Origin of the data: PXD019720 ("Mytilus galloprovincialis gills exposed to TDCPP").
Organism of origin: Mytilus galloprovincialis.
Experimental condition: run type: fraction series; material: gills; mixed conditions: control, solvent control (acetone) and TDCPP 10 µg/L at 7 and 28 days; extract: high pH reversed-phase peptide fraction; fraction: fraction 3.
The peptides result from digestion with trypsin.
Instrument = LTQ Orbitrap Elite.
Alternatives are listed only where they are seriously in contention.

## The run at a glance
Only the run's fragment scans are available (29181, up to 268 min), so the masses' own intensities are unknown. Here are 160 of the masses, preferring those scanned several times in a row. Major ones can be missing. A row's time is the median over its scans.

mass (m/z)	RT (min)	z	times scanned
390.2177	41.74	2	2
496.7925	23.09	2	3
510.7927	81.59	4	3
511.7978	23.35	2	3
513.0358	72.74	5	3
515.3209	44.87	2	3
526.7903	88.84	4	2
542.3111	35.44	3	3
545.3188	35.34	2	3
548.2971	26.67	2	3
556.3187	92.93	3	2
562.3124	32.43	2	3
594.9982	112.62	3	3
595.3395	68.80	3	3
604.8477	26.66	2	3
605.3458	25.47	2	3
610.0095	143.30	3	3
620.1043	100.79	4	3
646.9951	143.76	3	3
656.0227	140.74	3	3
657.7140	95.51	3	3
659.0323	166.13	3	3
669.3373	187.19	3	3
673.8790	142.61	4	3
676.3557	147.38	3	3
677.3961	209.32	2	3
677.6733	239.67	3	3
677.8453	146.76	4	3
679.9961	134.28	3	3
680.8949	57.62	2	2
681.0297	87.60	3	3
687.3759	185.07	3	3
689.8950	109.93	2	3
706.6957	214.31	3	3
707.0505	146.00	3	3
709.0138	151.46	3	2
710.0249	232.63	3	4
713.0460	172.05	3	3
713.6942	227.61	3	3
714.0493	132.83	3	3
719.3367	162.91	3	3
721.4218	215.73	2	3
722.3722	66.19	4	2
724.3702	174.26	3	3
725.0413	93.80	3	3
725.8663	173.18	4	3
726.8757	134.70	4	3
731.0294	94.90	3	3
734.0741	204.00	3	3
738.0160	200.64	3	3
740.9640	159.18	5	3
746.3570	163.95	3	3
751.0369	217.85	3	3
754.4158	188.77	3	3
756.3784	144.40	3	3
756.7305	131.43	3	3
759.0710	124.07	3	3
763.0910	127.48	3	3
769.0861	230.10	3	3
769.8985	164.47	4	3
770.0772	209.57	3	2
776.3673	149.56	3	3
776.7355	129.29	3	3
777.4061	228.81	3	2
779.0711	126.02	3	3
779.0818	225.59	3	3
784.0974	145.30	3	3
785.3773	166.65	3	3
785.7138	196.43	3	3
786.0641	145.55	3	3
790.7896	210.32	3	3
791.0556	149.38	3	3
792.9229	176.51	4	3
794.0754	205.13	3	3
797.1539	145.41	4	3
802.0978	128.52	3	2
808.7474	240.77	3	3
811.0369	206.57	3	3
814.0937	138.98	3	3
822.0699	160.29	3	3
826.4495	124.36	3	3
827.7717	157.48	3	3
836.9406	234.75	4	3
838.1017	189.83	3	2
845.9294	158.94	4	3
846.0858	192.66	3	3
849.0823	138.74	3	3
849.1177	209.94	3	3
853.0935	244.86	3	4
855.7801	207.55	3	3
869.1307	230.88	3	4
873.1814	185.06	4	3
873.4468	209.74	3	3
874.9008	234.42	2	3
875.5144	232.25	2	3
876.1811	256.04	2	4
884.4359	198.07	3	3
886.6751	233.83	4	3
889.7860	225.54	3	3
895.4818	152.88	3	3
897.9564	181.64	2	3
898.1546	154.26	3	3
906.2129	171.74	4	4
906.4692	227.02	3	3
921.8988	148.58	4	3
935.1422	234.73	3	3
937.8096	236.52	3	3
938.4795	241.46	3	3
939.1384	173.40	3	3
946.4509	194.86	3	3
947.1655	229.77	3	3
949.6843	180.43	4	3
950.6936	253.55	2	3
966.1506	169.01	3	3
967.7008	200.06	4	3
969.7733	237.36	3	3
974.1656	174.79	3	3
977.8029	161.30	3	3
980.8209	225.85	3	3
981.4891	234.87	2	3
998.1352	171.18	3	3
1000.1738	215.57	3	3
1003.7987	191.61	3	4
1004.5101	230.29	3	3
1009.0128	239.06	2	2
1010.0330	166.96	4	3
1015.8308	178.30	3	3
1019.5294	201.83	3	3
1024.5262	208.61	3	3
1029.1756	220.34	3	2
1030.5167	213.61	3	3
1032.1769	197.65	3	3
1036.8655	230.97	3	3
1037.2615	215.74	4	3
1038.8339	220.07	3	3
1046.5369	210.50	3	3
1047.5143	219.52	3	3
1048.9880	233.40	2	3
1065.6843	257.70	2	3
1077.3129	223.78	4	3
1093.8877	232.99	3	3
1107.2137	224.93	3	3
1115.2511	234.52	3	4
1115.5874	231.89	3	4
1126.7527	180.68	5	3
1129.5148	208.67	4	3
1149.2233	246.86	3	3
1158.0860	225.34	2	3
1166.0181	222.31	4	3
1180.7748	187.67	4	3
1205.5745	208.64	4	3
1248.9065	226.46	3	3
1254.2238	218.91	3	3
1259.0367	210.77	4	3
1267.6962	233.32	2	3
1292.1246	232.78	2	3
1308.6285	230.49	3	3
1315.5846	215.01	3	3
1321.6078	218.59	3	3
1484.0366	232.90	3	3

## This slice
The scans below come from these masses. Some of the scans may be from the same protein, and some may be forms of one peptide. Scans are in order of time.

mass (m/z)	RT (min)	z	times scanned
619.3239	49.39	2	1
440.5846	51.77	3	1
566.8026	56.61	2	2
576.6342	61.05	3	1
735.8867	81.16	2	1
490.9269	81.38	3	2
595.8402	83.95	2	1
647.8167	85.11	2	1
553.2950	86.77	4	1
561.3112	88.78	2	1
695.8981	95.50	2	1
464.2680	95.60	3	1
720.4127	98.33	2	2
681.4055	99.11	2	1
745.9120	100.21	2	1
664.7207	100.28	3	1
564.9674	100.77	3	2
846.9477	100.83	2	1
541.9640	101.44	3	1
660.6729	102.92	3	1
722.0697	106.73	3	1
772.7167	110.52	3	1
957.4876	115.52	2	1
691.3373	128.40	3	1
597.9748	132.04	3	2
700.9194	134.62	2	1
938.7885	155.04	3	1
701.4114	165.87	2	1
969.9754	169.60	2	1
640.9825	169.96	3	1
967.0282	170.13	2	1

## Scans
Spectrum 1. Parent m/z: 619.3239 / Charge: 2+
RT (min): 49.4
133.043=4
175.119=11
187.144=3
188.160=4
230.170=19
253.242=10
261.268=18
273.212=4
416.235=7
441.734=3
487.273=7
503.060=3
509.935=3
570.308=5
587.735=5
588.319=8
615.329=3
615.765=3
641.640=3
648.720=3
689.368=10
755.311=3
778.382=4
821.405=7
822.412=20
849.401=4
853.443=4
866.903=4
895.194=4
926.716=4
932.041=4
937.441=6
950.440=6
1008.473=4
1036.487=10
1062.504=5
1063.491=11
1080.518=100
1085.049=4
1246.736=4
Matched peaks: 175.119 y1 +R, 822.412 y7, 937.441 y8 +D, 416.235 b2 +[TMT6plex]-AD, 487.273 b3 +A, 615.329 b4 +Q, 273.212 a1, 230.170 whole tag
ID: [TMT6plex]-ADAQYTSPR (prob. 0.90)
Source protein: Uncharacterized protein (MGAL_10B080167, A0A8B6DX66)

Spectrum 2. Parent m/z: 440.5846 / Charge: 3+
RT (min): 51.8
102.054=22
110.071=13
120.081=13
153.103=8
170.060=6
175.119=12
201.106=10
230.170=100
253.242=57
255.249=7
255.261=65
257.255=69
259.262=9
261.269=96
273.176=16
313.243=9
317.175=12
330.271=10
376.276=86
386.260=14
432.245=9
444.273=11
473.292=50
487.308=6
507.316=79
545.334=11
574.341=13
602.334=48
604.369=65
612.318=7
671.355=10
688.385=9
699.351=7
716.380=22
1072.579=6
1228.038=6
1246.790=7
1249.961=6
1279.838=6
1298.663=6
Matched peaks: 376.276 y1 +K[TMT6plex], 507.316 y2 +M, 604.369 y3 +P, 473.292 b2 +DK[TMT6plex], 602.334 b3 +E, 716.380 b4 +N, 699.351 b4-NH3, 574.341 a3, 688.385 a4, 102.054 imm E, 230.170 whole tag
ID: DK[TMT6plex]ENPMK[TMT6plex] (prob. 0.99)
Source protein: Tektin (MGAL_10B089700, A0A8B6FPY5)

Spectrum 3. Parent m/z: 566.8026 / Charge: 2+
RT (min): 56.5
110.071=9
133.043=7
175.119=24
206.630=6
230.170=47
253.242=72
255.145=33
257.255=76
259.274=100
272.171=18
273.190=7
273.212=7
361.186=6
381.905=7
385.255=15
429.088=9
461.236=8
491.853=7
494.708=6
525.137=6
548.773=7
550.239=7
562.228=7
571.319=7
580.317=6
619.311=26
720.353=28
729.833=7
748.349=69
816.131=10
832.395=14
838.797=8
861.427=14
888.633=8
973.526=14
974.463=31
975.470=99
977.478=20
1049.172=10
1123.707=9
Matched peaks: 175.119 y1 +R, 272.171 y2 +P, 385.255 y3 +L, 571.319 y5 +GE, 832.395 y7 +C[Carbamidomethyl]T, 461.236 b2 +[TMT6plex]-AC[Carbamidomethyl], 619.311 b4 +TG, 748.349 b5 +E, 861.427 b6 +L, 255.145 y2-NH3, 273.212 a1, 720.353 a5, 133.043 imm C(cam), 230.170 whole tag
ID: [TMT6plex]-AC[Carbamidomethyl]TGELPR (prob. 0.99)
Source protein: NF-kappa-B inhibitor zeta (MGAL_10B036012, A0A8B6CK78)

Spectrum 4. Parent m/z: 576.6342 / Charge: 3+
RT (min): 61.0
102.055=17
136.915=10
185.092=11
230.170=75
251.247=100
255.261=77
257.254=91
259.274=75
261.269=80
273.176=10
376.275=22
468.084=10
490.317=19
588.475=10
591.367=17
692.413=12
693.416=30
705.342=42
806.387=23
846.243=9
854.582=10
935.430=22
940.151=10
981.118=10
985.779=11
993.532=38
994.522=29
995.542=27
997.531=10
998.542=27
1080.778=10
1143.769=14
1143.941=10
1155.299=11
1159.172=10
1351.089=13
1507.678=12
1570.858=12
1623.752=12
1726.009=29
Matched peaks: 376.275 y1 +K[TMT6plex], 490.317 y2 +N, 591.367 y3 +T, 692.413 y4 +T, 705.342 b4, 806.387 b5 +T, 935.430 b6 +E, 102.055 imm E, 230.170 whole tag
ID: [TMT6plex]-TMNETETTTNK[TMT6plex] (prob. 0.90)
Source protein: Tektin (MGAL_10B089700, A0A8B6FPY5)

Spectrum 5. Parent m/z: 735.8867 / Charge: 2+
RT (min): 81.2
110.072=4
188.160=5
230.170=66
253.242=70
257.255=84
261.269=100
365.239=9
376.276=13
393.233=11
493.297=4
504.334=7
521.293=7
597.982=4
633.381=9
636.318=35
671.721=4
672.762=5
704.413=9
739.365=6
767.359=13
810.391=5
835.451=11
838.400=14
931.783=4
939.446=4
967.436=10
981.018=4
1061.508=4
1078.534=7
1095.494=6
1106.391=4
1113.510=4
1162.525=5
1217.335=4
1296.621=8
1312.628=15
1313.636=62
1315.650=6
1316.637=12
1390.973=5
Matched peaks: 376.276 y1 +K[TMT6plex], 504.334 y2 +Q, 633.381 y3 +E, 704.413 y4 +A, 835.451 y5 +M, 1078.534 y7 +QD, 393.233 b1 +[TMT6plex]-Y, 521.293 b2 +Q, 636.318 b3 +D, 767.359 b4 +M, 838.400 b5 +A, 967.436 b6 +E, 1095.494 b7 +Q, 1061.508 y7-NH3, 365.239 a1, 493.297 a2, 739.365 a4, 939.446 a6, 230.170 whole tag
ID: [TMT6plex]-YQDMAEQK[TMT6plex] (prob. 0.99)
Source protein: Nuclear migration protein nudC (MGAL_10B074680, A0A8B6GXZ3)

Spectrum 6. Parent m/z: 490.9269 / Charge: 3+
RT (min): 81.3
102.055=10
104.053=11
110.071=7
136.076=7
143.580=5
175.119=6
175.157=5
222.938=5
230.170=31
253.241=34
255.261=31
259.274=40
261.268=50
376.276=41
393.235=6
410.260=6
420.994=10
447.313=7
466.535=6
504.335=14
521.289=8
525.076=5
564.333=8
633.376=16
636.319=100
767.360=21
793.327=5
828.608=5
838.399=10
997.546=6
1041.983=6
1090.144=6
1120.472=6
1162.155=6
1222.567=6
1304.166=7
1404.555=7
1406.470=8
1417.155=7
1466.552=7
The same neutral mass as scan 5, in a different charge state and at about the same time. Recurring here: that scan's b1, b2, b3, b4, b5, y1, y2 and y3.
Matched peaks: 376.276 y1 +K[TMT6plex], 504.335 y2 +Q, 633.376 y3 +E, 393.235 b1 +[TMT6plex]-Y, 521.289 b2 +Q, 636.319 b3 +D, 767.360 b4 +M, 838.399 b5 +A, 102.055 imm E, 104.053 imm M, 136.076 imm Y, 230.170 whole tag
ID: [TMT6plex]-YQDMAEQK[TMT6plex] (prob. 0.99)
Source protein: Nuclear migration protein nudC (MGAL_10B074680, A0A8B6GXZ3)

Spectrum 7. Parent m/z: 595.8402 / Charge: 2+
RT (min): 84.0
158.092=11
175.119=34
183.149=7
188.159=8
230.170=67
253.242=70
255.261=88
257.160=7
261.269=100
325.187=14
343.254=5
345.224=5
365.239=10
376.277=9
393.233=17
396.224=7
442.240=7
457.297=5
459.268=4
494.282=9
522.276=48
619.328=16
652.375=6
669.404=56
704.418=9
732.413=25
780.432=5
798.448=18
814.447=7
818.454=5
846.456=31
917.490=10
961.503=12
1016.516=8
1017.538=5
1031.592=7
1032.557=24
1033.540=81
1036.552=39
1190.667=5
Matched peaks: 175.119 y1 +R, 345.224 y3 +AV, 459.268 y4 +N, 669.404 y6 +PI, 798.448 y7 +E, 393.233 b1 +[TMT6plex]-Y, 522.276 b2 +E, 619.328 b3 +P, 732.413 b4 +I, 846.456 b5 +N, 917.490 b6 +A, 158.092 y1-NH3, 257.160 y2-NH3, 442.240 y4-NH3, 652.375 y6-NH3, 780.432 y7-H2O, 365.239 a1, 494.282 a2, 704.418 a4, 1190.667 parent, 325.187 int(PIN), 396.224 int(PINA), 230.170 whole tag
ID: [TMT6plex]-YEPINAVR (prob. 0.99)
Source protein: Transporter (MGAL_10B035031, A0A8B6HP71)

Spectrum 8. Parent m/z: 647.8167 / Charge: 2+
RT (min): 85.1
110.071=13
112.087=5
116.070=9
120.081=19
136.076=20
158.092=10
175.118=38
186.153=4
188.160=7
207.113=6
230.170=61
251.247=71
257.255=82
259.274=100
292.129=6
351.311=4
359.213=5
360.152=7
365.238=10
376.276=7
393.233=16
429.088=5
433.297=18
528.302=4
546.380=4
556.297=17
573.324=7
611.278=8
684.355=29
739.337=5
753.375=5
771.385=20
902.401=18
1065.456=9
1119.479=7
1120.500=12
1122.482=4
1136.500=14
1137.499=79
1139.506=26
Matched peaks: 175.118 y1 +R, 611.278 y5, 739.337 y6 +Q, 902.401 y7 +Y, 393.233 b1 +[TMT6plex]-Y, 556.297 b2 +Y, 684.355 b3 +Q, 771.385 b4 +S, 158.092 y1-NH3, 360.152 y3-NH3, 753.375 b4-H2O, 365.238 a1, 528.302 a2, 112.087 imm R-NH3, 120.081 imm F, 136.076 imm Y, 230.170 whole tag
ID: [TMT6plex]-YYQSFSDR (prob. 0.99)
Source protein: Tektin (MGAL_10B089700, A0A8B6FPY5)

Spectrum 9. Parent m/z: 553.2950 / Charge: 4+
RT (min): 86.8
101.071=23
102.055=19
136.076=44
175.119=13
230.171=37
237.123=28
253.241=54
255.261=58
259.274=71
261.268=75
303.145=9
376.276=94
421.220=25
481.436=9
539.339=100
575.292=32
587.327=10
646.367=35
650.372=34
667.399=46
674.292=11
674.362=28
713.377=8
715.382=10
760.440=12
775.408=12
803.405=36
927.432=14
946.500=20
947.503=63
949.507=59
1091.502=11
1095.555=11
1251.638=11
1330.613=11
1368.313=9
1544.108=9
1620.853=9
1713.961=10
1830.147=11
Matched peaks: 376.276 y1 +K[TMT6plex], 539.339 y2 +Y, 667.399 y3 +Q, 421.220 b3 +TYR, 575.292 b5 +PG, 674.362 b6 +V, 803.405 b7 +E, 650.372 y3-NH3, 1330.613 b11-NH3, 237.123 a2, 646.367 a6, 775.408 a7, 101.071 imm Q, 102.055 imm E, 136.076 imm Y, 230.171 whole tag
ID: TYRPGVELC[Carbamidomethyl]RDPVQYK[TMT6plex] (prob. 0.90)
Source protein: Tektin (MGAL_10B089700, A0A8B6FPY5)

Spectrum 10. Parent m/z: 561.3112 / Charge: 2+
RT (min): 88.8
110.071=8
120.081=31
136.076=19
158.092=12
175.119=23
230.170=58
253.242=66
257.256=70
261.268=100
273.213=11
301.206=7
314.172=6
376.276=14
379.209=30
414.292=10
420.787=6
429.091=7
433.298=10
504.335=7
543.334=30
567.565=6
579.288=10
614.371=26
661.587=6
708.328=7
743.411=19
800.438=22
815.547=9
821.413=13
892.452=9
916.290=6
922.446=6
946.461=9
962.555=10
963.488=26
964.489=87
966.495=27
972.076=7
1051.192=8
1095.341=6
Matched peaks: 175.119 y1 +R, 379.209 y3 +GF, 579.288 y5 +AE, 708.328 y6 +E, 821.413 y7 +L, 301.206 b1 +[TMT6plex]-A, 414.292 b2 +L, 543.334 b3 +E, 614.371 b4 +A, 743.411 b5 +E, 800.438 b6 +G, 158.092 y1-NH3, 273.213 a1, 314.172 int(LEA), 120.081 imm F, 230.170 whole tag
ID: [TMT6plex]-ALEAEGFR (prob. 0.99)
Source protein: Cysteine desulfurase (MGAL_10B085461, A0A8B6GZT3)

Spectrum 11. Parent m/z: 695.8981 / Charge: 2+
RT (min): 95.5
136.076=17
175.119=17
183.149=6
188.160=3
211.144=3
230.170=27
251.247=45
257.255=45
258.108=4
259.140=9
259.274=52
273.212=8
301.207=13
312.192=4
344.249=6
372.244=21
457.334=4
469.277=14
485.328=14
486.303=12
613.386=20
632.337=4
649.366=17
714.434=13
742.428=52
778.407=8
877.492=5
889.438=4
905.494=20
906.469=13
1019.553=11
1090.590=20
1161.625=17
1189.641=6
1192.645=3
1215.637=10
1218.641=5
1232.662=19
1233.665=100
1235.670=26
Matched peaks: 175.119 y1 +R, 486.303 y4 +PIT, 649.366 y5 +Y, 778.407 y6 +E, 906.469 y7 +Q, 1019.553 y8 +I, 1090.590 y9 +A, 301.207 b1 +[TMT6plex]-A, 372.244 b2 +A, 485.328 b3 +I, 613.386 b4 +Q, 742.428 b5 +E, 905.494 b6 +Y, 259.140 y2-NH3, 469.277 y4-NH3, 632.337 y5-NH3, 889.438 y7-NH3, 273.212 a1, 344.249 a2, 457.334 a3, 714.434 a5, 877.492 a6, 183.149 int(PI-CO), 211.144 int(PI), 258.108 int(QE), 312.192 int(PIT), 136.076 imm Y, 230.170 whole tag
ID: [TMT6plex]-AAIQEYPITR (prob. 0.99)
Source protein: phenylalanine 4-monooxygenase (MGAL_10B034355, A0A8B6G0G5)

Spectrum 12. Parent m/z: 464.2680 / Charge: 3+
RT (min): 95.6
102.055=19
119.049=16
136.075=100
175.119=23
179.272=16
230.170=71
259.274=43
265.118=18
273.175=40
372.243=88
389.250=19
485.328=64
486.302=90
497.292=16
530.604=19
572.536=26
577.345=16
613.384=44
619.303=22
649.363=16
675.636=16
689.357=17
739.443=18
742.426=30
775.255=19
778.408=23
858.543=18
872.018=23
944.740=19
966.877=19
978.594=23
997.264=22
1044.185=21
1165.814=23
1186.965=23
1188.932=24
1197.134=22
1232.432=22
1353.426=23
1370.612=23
The same neutral mass as scan 11, in a different charge state and at about the same time. Recurring here: scan 11's b2, b3, b4, b5, y1, y4, y5 and y6.
Matched peaks: 175.119 y1 +R, 389.250 y3 +IT, 486.302 y4 +P, 649.363 y5 +Y, 778.408 y6 +E, 372.243 b2 +[TMT6plex]-AA, 485.328 b3 +I, 613.384 b4 +Q, 742.426 b5 +E, 102.055 imm E, 136.075 imm Y, 230.170 whole tag
ID: [TMT6plex]-AAIQEYPITR (prob. 0.99)
Source protein: phenylalanine 4-monooxygenase (MGAL_10B034355, A0A8B6G0G5)

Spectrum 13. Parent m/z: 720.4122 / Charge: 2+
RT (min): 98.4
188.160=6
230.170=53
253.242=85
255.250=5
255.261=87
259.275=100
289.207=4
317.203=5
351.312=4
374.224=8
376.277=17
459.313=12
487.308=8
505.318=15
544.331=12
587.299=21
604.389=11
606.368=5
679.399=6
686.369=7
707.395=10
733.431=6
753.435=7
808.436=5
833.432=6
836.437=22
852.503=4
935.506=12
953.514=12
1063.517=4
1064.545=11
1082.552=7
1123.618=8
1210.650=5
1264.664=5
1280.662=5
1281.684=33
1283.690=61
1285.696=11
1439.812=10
Matched peaks: 376.277 y1 +K[TMT6plex], 505.318 y2 +E, 604.389 y3 +V, 733.431 y4 +E, 953.514 y6 +GY, 1123.618 y8 +GL, 317.203 b1 +[TMT6plex]-S, 374.224 b2 +G, 487.308 b3 +L, 544.331 b4 +G, 707.395 b5 +Y, 836.437 b6 +E, 935.506 b7 +V, 1064.545 b8 +E, 289.207 a1, 459.313 a3, 679.399 a5, 808.436 a6, 1439.812 parent, 230.170 whole tag
ID: [TMT6plex]-SGLGYEVEK[TMT6plex] (prob. 0.99)
Source protein: Transgelin-like protein-6 (A0A0K0YB42)

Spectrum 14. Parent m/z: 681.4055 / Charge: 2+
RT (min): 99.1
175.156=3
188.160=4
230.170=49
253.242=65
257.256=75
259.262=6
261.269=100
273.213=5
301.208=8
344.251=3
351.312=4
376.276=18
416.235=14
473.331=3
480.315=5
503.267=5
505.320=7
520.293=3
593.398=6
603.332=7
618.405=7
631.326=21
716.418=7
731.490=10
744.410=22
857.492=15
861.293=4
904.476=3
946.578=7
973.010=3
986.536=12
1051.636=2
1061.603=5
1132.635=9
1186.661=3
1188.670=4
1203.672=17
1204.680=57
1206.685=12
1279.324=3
Matched peaks: 376.276 y1 +K[TMT6plex], 505.320 y2 +E, 618.405 y3 +L, 731.490 y4 +L, 946.578 y6 +SQ, 1061.603 y7 +D, 301.208 b1 +[TMT6plex]-A, 416.235 b2 +D, 503.267 b3 +S, 631.326 b4 +Q, 744.410 b5 +L, 857.492 b6 +L, 986.536 b7 +E, 273.213 a1, 603.332 a4, 716.418 a5, 230.170 whole tag
ID: [TMT6plex]-ADSQLLEK[TMT6plex] (prob. 0.99)
Source protein: Receptor-interacting serine/threonine-protein kinase 5 (MGAL_10B022199, A0A8B6D3Z5)

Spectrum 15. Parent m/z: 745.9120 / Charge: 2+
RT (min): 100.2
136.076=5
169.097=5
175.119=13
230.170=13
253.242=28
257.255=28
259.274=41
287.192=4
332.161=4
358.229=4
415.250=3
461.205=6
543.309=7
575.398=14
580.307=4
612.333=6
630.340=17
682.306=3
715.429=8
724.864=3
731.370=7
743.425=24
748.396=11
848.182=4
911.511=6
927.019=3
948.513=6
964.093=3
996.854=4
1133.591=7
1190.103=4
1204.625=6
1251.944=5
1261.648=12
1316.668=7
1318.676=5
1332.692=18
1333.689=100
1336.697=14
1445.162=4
Matched peaks: 175.119 y1 +R, 580.307 y4 +YEL, 748.396 y6 +PA, 948.513 y8 +SL, 1133.591 y10 +GQ, 1204.625 y11 +A, 287.192 b1 +[TMT6plex]-G, 358.229 b2 +A, 415.250 b3 +G, 543.309 b4 +Q, 630.340 b5 +S, 743.425 b6 +L, 911.511 b8 +PA, 731.370 y6-NH3, 612.333 b5-H2O, 715.429 a6, 332.161 int(PAY), 461.205 int(PAYE), 136.076 imm Y, 230.170 whole tag
ID: [TMT6plex]-GAGQSLPAYELR (prob. 0.99)
Source protein: Proline iminopeptidase (MGAL_10B006652, A0A8B6FIV8)

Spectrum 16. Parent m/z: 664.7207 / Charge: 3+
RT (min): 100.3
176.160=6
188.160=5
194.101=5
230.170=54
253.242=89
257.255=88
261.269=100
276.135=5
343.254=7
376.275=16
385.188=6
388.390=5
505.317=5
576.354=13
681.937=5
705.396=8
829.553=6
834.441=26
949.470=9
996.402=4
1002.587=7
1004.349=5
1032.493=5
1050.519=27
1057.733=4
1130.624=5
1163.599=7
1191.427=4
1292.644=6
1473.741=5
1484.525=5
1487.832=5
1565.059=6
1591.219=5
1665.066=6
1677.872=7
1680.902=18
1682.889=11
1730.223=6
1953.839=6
Matched peaks: 376.275 y1 +K[TMT6plex], 505.317 y2 +E, 576.354 y3 +A, 705.396 y4 +E, 834.441 y5 +E, 949.470 y6 +D, 1050.519 y7 +T, 1163.599 y8 +I, 1292.644 y9 +E, 343.254 b1 +[TMT6plex]-I, 829.553 b3 +K[TMT6plex]E, 1487.832 b9, 230.170 whole tag
ID: [TMT6plex]-IK[TMT6plex]EITDEEAEK[TMT6plex] (prob. 0.99)
Source protein: Nuclear migration protein nudC (MGAL_10B074680, A0A8B6GXZ3)

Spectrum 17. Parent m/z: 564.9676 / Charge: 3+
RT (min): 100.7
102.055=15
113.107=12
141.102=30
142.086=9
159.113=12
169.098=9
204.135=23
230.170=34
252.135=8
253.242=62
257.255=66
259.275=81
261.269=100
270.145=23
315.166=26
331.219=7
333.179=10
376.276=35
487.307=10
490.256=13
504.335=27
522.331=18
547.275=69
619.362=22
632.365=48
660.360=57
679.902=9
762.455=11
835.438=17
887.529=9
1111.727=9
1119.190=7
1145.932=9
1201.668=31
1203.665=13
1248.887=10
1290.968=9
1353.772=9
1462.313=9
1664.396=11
Matched peaks: 376.276 y1 +K[TMT6plex], 504.335 y2 +Q, 619.362 y3 +D, 835.438 y5 +SE, 490.256 b2 +[TMT6plex]-EM, 547.275 b3 +G, 660.360 b4 +L, 487.307 y2-NH3, 331.219 a1, 632.365 a4, 102.055 imm E, 230.170 whole tag
ID: [TMT6plex]-EMGLPTSEDQK[TMT6plex] (prob. 0.99)
Source protein: Nuclear migration protein nudC (MGAL_10B074680, A0A8B6GXZ3)

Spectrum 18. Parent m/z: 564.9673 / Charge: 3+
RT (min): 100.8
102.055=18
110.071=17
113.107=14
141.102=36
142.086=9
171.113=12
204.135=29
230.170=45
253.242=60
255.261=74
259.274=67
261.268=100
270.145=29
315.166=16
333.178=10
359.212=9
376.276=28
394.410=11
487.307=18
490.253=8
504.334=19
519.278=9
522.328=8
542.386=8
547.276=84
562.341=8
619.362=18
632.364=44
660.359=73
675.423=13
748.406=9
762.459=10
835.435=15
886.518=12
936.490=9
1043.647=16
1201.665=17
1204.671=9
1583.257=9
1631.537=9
The same precursor as scan 17 and at about the same time. Recurring here: that scan's b2, b3, b4, y1, y2, y3 and y5.
Matched peaks: 376.276 y1 +K[TMT6plex], 504.334 y2 +Q, 619.362 y3 +D, 748.406 y4 +E, 835.435 y5 +S, 936.490 y6 +T, 359.212 b1 +[TMT6plex]-E, 490.253 b2 +M, 547.276 b3 +G, 660.359 b4 +L, 487.307 y2-NH3, 519.278 a3, 632.364 a4, 102.055 imm E, 230.170 whole tag
ID: [TMT6plex]-EMGLPTSEDQK[TMT6plex] (prob. 0.99)
Source protein: Nuclear migration protein nudC (MGAL_10B074680, A0A8B6GXZ3)

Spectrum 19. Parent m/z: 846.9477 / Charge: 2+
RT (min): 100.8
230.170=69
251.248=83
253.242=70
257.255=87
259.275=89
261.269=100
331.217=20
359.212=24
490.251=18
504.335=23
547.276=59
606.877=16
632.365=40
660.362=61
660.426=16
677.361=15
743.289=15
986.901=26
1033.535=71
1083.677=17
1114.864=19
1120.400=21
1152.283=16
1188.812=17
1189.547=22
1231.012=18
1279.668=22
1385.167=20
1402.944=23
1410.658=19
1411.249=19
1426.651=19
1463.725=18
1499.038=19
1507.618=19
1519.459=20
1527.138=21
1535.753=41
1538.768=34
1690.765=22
Same neutral mass as scan 17, in a different charge state and at about the same time. The peaks in common include that scan's b2, b3, b4 and y2.
Matched peaks: 504.335 y2 +QK[TMT6plex], 1033.535 y7, 359.212 b1 +[TMT6plex]-E, 490.251 b2 +M, 547.276 b3 +G, 660.362 b4 +L, 1189.547 b9, 331.217 a1, 632.365 a4, 230.170 whole tag
ID: [TMT6plex]-EMGLPTSEDQK[TMT6plex] (prob. 0.99)
Source protein: Nuclear migration protein nudC (MGAL_10B074680, A0A8B6GXZ3)

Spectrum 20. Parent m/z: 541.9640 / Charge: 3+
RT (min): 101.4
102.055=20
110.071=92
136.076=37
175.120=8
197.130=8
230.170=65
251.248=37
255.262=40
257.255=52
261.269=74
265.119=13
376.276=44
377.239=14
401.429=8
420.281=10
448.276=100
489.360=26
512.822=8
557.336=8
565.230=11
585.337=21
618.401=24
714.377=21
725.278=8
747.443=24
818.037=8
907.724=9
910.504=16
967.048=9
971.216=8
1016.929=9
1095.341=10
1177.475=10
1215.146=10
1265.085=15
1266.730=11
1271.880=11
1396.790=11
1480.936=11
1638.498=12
Matched peaks: 376.276 y1 +K[TMT6plex], 489.360 y2 +L, 618.401 y3 +E, 747.443 y4 +E, 910.504 y5 +Y, 377.239 b1 +[TMT6plex]-F, 448.276 b2 +A, 585.337 b3 +H, 714.377 b4 +E, 420.281 a2, 557.336 a3, 102.055 imm E, 110.071 imm H, 136.076 imm Y, 230.170 whole tag
ID: [TMT6plex]-FAHEYEELK[TMT6plex] (prob. 0.99)
Source protein: Tenascin (MGAL_10B051527, A0A8B6BGS1)

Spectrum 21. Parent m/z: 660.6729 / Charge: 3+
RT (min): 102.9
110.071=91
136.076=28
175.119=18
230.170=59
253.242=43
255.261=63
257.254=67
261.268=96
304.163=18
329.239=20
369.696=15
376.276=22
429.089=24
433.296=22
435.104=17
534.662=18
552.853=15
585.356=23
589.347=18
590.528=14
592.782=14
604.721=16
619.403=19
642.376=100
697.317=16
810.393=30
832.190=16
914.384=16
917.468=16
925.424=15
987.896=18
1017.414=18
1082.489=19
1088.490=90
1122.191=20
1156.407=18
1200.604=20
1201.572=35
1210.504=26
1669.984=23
Matched peaks: 175.119 y1 +R, 304.163 y2 +E, 697.317 y5 +YTE, 810.393 y6 +L, 925.424 y7 +D, 1088.490 y8 +Y, 1201.572 y9 +I, 329.239 b1 +[TMT6plex]-V, 585.356 b3 +QQ, 642.376 b4 +G, 592.782 y9-NH3²⁺, 110.071 imm H, 136.076 imm Y, 230.170 whole tag
ID: [TMT6plex]-VQQGHIYDLYTEER (prob. 0.99)
Source protein: Uncharacterized protein (MGAL_10B013056, A0A8B6E0Q8)

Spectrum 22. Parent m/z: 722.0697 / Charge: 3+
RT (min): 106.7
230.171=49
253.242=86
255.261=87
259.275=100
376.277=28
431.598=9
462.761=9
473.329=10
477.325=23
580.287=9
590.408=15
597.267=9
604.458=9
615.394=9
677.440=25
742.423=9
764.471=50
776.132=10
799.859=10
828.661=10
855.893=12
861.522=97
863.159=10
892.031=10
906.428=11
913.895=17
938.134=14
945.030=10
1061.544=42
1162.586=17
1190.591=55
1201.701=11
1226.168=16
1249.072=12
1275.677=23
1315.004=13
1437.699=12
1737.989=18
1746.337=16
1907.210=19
Matched peaks: 376.277 y1 +K[TMT6plex], 477.325 y2 +T, 590.408 y3 +L, 677.440 y4 +S, 764.471 y5 +S, 861.522 y6 +P, 1061.544 b5, 1190.591 b6 +E, 230.171 whole tag
ID: [TMT6plex]-K[TMT6plex]DEDDELPSSLTK[TMT6plex] (prob. 0.99)
Source protein: Aprataxin and PNK-like factor (MGAL_10B067473, A0A8B6GZN8)

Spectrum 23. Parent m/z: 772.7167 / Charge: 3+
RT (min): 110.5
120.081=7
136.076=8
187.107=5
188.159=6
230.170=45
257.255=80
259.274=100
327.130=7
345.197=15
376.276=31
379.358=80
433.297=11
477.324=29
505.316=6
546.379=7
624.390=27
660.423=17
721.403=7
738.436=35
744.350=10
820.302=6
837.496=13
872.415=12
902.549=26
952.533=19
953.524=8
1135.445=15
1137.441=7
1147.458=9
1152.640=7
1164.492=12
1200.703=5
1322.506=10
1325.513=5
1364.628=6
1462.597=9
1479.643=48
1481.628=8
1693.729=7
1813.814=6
Matched peaks: 376.276 y1 +K[TMT6plex], 477.324 y2 +T, 624.390 y3 +F, 738.436 y4 +N, 837.496 y5 +V, 952.533 y6 +D, 1152.640 y8 +TV, 345.197 b1 +[TMT6plex]-D, 1164.492 b7, 1364.628 b9 +TV, 1479.643 b10 +D, 721.403 y4-NH3, 744.350 b4-NH3, 872.415 b5-NH3, 1147.458 b7-NH3, 1462.597 b10-NH3, 120.081 imm F, 230.170 whole tag
ID: [TMT6plex]-DMREQC[Carbamidomethyl]DTVDVNFTK[TMT6plex] (prob. 0.99)
Source protein: Tektin (MGAL_10B089700, A0A8B6FPY5)

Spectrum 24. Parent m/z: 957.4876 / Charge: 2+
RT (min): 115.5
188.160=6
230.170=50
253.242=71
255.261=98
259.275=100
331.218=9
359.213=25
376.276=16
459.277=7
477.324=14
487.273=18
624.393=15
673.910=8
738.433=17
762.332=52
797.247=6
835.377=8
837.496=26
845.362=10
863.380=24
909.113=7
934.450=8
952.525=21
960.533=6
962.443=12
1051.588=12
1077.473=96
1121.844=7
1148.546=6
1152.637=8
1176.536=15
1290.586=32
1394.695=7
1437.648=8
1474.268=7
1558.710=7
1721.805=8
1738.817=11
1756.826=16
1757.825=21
Relative to scan 23, the neutral mass is about 402.17 Da lighter. Recurring here: that scan's y1, y2, y3, y4, y5, y6 and y8. Moved by the same mass: scan 23's b7 to 762.332 (b4 here), b9 to 962.443 (b6 here), b10 to 1077.473 (b7 here).
Matched peaks: 376.276 y1 +K[TMT6plex], 477.324 y2 +T, 624.393 y3 +F, 738.433 y4 +N, 837.496 y5 +V, 952.525 y6 +D, 1051.588 y7 +V, 1152.637 y8 +T, 359.213 b1 +[TMT6plex]-E, 487.273 b2 +Q, 762.332 b4 +C[Carbamidomethyl]D, 863.380 b5 +T, 962.443 b6 +V, 1077.473 b7 +D, 1176.536 b8 +V, 1290.586 b9 +N, 1437.648 b10 +F, 845.362 b5-H2O, 331.218 a1, 459.277 a2, 835.377 a5, 934.450 a6, 1148.546 a8, 230.170 whole tag
ID: [TMT6plex]-EQC[Carbamidomethyl]DTVDVNFTK[TMT6plex] (prob. 0.99)
Source protein: Tektin (MGAL_10B089700, A0A8B6FPY5)

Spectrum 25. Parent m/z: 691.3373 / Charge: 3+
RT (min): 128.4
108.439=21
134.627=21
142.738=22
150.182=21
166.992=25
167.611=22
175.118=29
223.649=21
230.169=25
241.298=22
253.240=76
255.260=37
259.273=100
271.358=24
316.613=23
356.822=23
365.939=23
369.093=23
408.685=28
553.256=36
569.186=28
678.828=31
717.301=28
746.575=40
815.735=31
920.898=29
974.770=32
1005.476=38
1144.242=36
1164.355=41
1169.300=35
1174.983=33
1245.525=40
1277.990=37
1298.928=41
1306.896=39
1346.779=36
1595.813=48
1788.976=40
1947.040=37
Matched peaks: none
ID: unassigned

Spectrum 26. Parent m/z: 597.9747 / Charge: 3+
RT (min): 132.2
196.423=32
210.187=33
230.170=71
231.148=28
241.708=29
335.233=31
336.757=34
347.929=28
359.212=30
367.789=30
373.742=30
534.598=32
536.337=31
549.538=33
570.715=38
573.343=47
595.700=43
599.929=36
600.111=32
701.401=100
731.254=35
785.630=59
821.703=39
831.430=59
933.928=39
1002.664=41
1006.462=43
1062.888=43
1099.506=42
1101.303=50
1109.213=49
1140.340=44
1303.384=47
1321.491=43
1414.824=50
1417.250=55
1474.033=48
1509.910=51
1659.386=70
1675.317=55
Matched peaks: 831.430 y7, 359.212 b1 +[TMT6plex]-E, 573.343 b3 +IT, 701.401 b4 +Q, 230.170 whole tag
ID: [TMT6plex]-EITQMESNIDNLR (prob. 0.90)
Source protein: Tektin (MGAL_10B089700, A0A8B6FPY5)

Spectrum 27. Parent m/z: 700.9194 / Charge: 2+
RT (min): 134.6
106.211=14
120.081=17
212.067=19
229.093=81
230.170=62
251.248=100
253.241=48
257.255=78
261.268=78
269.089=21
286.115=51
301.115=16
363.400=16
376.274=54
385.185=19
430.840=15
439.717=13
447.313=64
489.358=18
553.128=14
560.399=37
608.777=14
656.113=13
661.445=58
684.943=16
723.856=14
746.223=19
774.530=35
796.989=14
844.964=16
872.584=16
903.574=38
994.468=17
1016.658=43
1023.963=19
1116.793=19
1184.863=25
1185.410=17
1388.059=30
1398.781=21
Matched peaks: 376.274 y1 +K[TMT6plex], 447.313 y2 +A, 560.399 y3 +L, 661.445 y4 +T, 774.530 y5 +L, 903.574 y6 +E, 1016.658 y7 +L, 229.093 b2 +NN, 286.115 b3 +G, 385.185 b4 +V, 212.067 b2-NH3, 269.089 b3-NH3, 230.170 whole tag
ID: NNGVLELTLAK[TMT6plex] (prob. 0.99)
Source protein: Putative C1q domain containing protein MgC1q8 (MgC1q8, F0V445)

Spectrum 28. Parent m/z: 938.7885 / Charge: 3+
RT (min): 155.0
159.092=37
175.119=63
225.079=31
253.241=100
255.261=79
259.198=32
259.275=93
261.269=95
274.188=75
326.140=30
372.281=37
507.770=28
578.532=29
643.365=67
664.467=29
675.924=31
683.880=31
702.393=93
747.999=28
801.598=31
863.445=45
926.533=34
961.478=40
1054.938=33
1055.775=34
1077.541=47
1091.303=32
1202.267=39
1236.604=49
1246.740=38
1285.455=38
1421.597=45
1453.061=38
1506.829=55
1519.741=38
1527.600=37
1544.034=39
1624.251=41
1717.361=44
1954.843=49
Matched peaks: 175.119 y1 +R, 274.188 y2 +V, 702.393 y5 +LWE, 961.478 y8 +SGD, 1236.604 y10 +FQ, 643.365 b4, 863.445 b6 +YG, 1077.541 b8 +VD, 259.198 a1, 372.281 a2, 159.092 imm W
ID: [TMT6plex]-GIQDYGVDRESEFQSGDLWEVR (prob. 0.90)
Source protein: Transgelin-like protein-6 (A0A0K0YB42)

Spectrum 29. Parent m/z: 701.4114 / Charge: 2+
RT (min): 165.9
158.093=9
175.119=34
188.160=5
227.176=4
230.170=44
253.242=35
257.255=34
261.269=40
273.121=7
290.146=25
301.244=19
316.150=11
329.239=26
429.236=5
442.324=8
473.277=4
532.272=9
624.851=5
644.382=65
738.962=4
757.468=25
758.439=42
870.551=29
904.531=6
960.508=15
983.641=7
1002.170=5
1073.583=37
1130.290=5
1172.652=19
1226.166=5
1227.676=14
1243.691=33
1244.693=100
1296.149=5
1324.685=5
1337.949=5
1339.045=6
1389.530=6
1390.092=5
Matched peaks: 175.119 y1 +R, 290.146 y2 +D, 532.272 y4 +LE, 758.439 y6 +IL, 960.508 y8 +SD, 1073.583 y9 +I, 329.239 b1 +[TMT6plex]-V, 442.324 b2 +I, 644.382 b4 +SD, 757.468 b5 +I, 870.551 b6 +L, 983.641 b7 +L, 158.093 y1-NH3, 273.121 y2-NH3, 301.244 a1, 227.176 int(IL), 316.150 int(ISD), 429.236 int(ISDI), 230.170 whole tag
ID: [TMT6plex]-VISDILLEDR (prob. 0.99)
Source protein: Receptor-interacting serine/threonine-protein kinase 5 (MGAL_10B022199, A0A8B6D3Z5)

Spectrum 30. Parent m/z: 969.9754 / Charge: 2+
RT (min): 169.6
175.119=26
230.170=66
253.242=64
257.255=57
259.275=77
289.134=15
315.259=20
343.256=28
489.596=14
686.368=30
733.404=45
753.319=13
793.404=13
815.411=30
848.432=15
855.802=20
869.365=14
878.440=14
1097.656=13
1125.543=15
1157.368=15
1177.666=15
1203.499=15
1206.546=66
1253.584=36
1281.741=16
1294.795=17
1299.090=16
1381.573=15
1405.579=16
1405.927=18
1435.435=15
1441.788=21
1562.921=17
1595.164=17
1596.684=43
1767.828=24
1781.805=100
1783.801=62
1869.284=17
Matched peaks: 175.119 y1 +R, 733.404 y6, 848.432 y7 +D, 1253.584 y10 +EFE, 343.256 b1 +[TMT6plex]-I, 686.368 b4 +NND, 815.411 b5 +E, 1206.546 b8 +FED, 289.134 y2-NH3, 315.259 a1, 230.170 whole tag
ID: [TMT6plex]-INNDEFEDLTNVMR (prob. 0.90)
Source protein: Putative C1q domain containing protein MgC1q8 (MgC1q8, F0V445)

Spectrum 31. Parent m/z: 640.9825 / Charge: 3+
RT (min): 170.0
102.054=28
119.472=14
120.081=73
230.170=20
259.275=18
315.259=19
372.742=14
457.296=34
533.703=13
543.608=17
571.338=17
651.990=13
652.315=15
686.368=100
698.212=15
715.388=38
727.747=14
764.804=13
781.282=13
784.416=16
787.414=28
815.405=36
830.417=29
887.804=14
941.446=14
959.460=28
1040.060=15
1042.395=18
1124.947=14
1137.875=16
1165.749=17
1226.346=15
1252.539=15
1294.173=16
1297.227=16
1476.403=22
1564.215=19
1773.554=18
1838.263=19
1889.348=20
Against scan 30, this peptide measures about 18.01 Da lighter. Shared peaks include scan 30's b4 and b5. Moved by the same mass: scan 30's y6 to 715.388, y7 to 830.417.
Matched peaks: 715.388 y6, 830.417 y7 +D, 959.460 y8 +E, 457.296 b2 +[TMT6plex]-IN, 571.338 b3 +N, 686.368 b4 +D, 815.405 b5 +E, 941.446 y8-H2O, 315.259 a1, 787.414 a5, 102.054 imm E, 120.081 imm F, 230.170 whole tag
ID: [TMT6plex]-INNDEFEDLT[Dehydrated]NVMR (prob. 0.80)
Source protein: Putative C1q domain containing protein MgC1q8 (MgC1q8, F0V445), if the peptide is right

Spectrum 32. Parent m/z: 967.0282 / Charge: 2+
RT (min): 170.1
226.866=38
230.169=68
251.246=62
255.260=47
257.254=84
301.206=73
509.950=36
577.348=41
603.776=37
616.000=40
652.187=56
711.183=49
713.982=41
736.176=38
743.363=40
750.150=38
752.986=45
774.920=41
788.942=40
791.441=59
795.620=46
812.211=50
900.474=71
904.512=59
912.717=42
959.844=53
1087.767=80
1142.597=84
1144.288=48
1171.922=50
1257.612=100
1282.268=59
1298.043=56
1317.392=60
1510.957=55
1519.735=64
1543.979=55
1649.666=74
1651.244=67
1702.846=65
Matched peaks: 900.474 y8, 1142.597 y10 +LE, 1257.612 y11 +D, 1519.735 y13 +YV, 301.206 b1 +[TMT6plex]-A, 577.348 b3 +IY, 791.441 b5 +VD, 904.512 b6 +L, 230.169 whole tag
ID: [TMT6plex]-AIYVDLEPSVVDEVR (prob. 0.90)
Source protein: a variant or close relative of Tubulin alpha chain (MGAL_10B051705, A0A8B6E981)

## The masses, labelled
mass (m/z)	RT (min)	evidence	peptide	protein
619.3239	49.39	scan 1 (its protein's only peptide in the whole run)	[TMT6plex]-ADAQYTSPR	Uncharacterized protein (A0A8B6DX66) (rests on one peptide)
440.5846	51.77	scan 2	DK[TMT6plex]ENPMK[TMT6plex]	Tektin (A0A8B6FPY5)
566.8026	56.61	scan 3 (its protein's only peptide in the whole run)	[TMT6plex]-AC[Carbamidomethyl]TGELPR	NF-kappa-B inhibitor zeta (A0A8B6CK78) (rests on one peptide)
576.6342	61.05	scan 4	[TMT6plex]-TMNETETTTNK[TMT6plex]	Tektin (A0A8B6FPY5)
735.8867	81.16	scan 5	[TMT6plex]-YQDMAEQK[TMT6plex]	Nuclear migration protein nudC (A0A8B6GXZ3)
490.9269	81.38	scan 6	[TMT6plex]-YQDMAEQK[TMT6plex]	Nuclear migration protein nudC (A0A8B6GXZ3)
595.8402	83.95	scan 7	[TMT6plex]-YEPINAVR	Transporter (A0A8B6HP71)
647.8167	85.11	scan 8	[TMT6plex]-YYQSFSDR	Tektin (A0A8B6FPY5)
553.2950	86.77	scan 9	TYRPGVELC[Carbamidomethyl]RDPVQYK[TMT6plex]	Tektin (A0A8B6FPY5)
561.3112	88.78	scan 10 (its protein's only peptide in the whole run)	[TMT6plex]-ALEAEGFR	Cysteine desulfurase (A0A8B6GZT3) (rests on one peptide)
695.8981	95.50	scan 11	[TMT6plex]-AAIQEYPITR	phenylalanine 4-monooxygenase (A0A8B6G0G5)
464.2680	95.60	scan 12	[TMT6plex]-AAIQEYPITR	phenylalanine 4-monooxygenase (A0A8B6G0G5)
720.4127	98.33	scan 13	[TMT6plex]-SGLGYEVEK[TMT6plex]	Transgelin-like protein-6 (A0A0K0YB42)
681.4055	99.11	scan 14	[TMT6plex]-ADSQLLEK[TMT6plex]	Receptor-interacting serine/threonine-protein kinase 5 (A0A8B6D3Z5)
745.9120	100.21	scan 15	[TMT6plex]-GAGQSLPAYELR	Proline iminopeptidase (A0A8B6FIV8)
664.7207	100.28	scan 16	[TMT6plex]-IK[TMT6plex]EITDEEAEK[TMT6plex]	Nuclear migration protein nudC (A0A8B6GXZ3)
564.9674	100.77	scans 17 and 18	[TMT6plex]-EMGLPTSEDQK[TMT6plex]	Nuclear migration protein nudC (A0A8B6GXZ3)
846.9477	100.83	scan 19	[TMT6plex]-EMGLPTSEDQK[TMT6plex]	Nuclear migration protein nudC (A0A8B6GXZ3)
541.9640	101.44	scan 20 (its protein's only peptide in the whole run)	[TMT6plex]-FAHEYEELK[TMT6plex]	Tenascin (A0A8B6BGS1) (rests on one peptide)
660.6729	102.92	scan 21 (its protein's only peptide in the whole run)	[TMT6plex]-VQQGHIYDLYTEER	Uncharacterized protein (A0A8B6E0Q8) (rests on one peptide)
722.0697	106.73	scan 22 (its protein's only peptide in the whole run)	[TMT6plex]-K[TMT6plex]DEDDELPSSLTK[TMT6plex]	Aprataxin and PNK-like factor (A0A8B6GZN8) (rests on one peptide)
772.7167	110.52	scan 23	[TMT6plex]-DMREQC[Carbamidomethyl]DTVDVNFTK[TMT6plex]	Tektin (A0A8B6FPY5)
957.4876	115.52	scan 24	[TMT6plex]-EQC[Carbamidomethyl]DTVDVNFTK[TMT6plex]	Tektin (A0A8B6FPY5)
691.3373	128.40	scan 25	unassigned	-
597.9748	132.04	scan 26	[TMT6plex]-EITQMESNIDNLR	Tektin (A0A8B6FPY5)
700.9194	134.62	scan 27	NNGVLELTLAK[TMT6plex]	MgC1q8
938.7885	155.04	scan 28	[TMT6plex]-GIQDYGVDRESEFQSGDLWEVR	Transgelin-like protein-6 (A0A0K0YB42)
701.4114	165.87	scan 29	[TMT6plex]-VISDILLEDR	Receptor-interacting serine/threonine-protein kinase 5 (A0A8B6D3Z5)
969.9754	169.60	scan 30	[TMT6plex]-INNDEFEDLTNVMR	MgC1q8
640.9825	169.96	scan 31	[TMT6plex]-INNDEFEDLT[Dehydrated]NVMR (uncertain)	MgC1q8, if the peptide is right
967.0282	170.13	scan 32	[TMT6plex]-AIYVDLEPSVVDEVR	a variant or close relative of Tubulin alpha chain (A0A8B6E981)

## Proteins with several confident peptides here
- Scans 2, 4, 8, 9, 23, 24 and 26: 7 peptides of Tektin (MGAL_10B089700, A0A8B6FPY5). These scans cover residues 66-73, 86-96, 294-308, 330-342, 347-353 and 363-378 of its 449 residues.
- Scans 5, 6, 16, 17, 18 and 19: 3 peptides of Nuclear migration protein nudC (MGAL_10B074680, A0A8B6GXZ3). These scans cover residues 59-66, 105-115 and 300-310 of its 333 residues.
- Scans 13 and 28: 2 peptides of Transgelin-like protein-6 (A0A0K0YB42). These scans cover residues 10-18 and 107-128 of its 166 residues.
- Scans 14 and 29: 2 peptides of Receptor-interacting serine/threonine-protein kinase 5 (MGAL_10B022199, A0A8B6D3Z5). These scans cover residues 625-632 and 723-732 of its 965 residues.
- Scans 27 and 30: 2 peptides of Putative C1q domain containing protein MgC1q8 (MgC1q8, F0V445). These scans cover residues 48-61 and 133-143 of its 199 residues. Scan 31 may belong here too.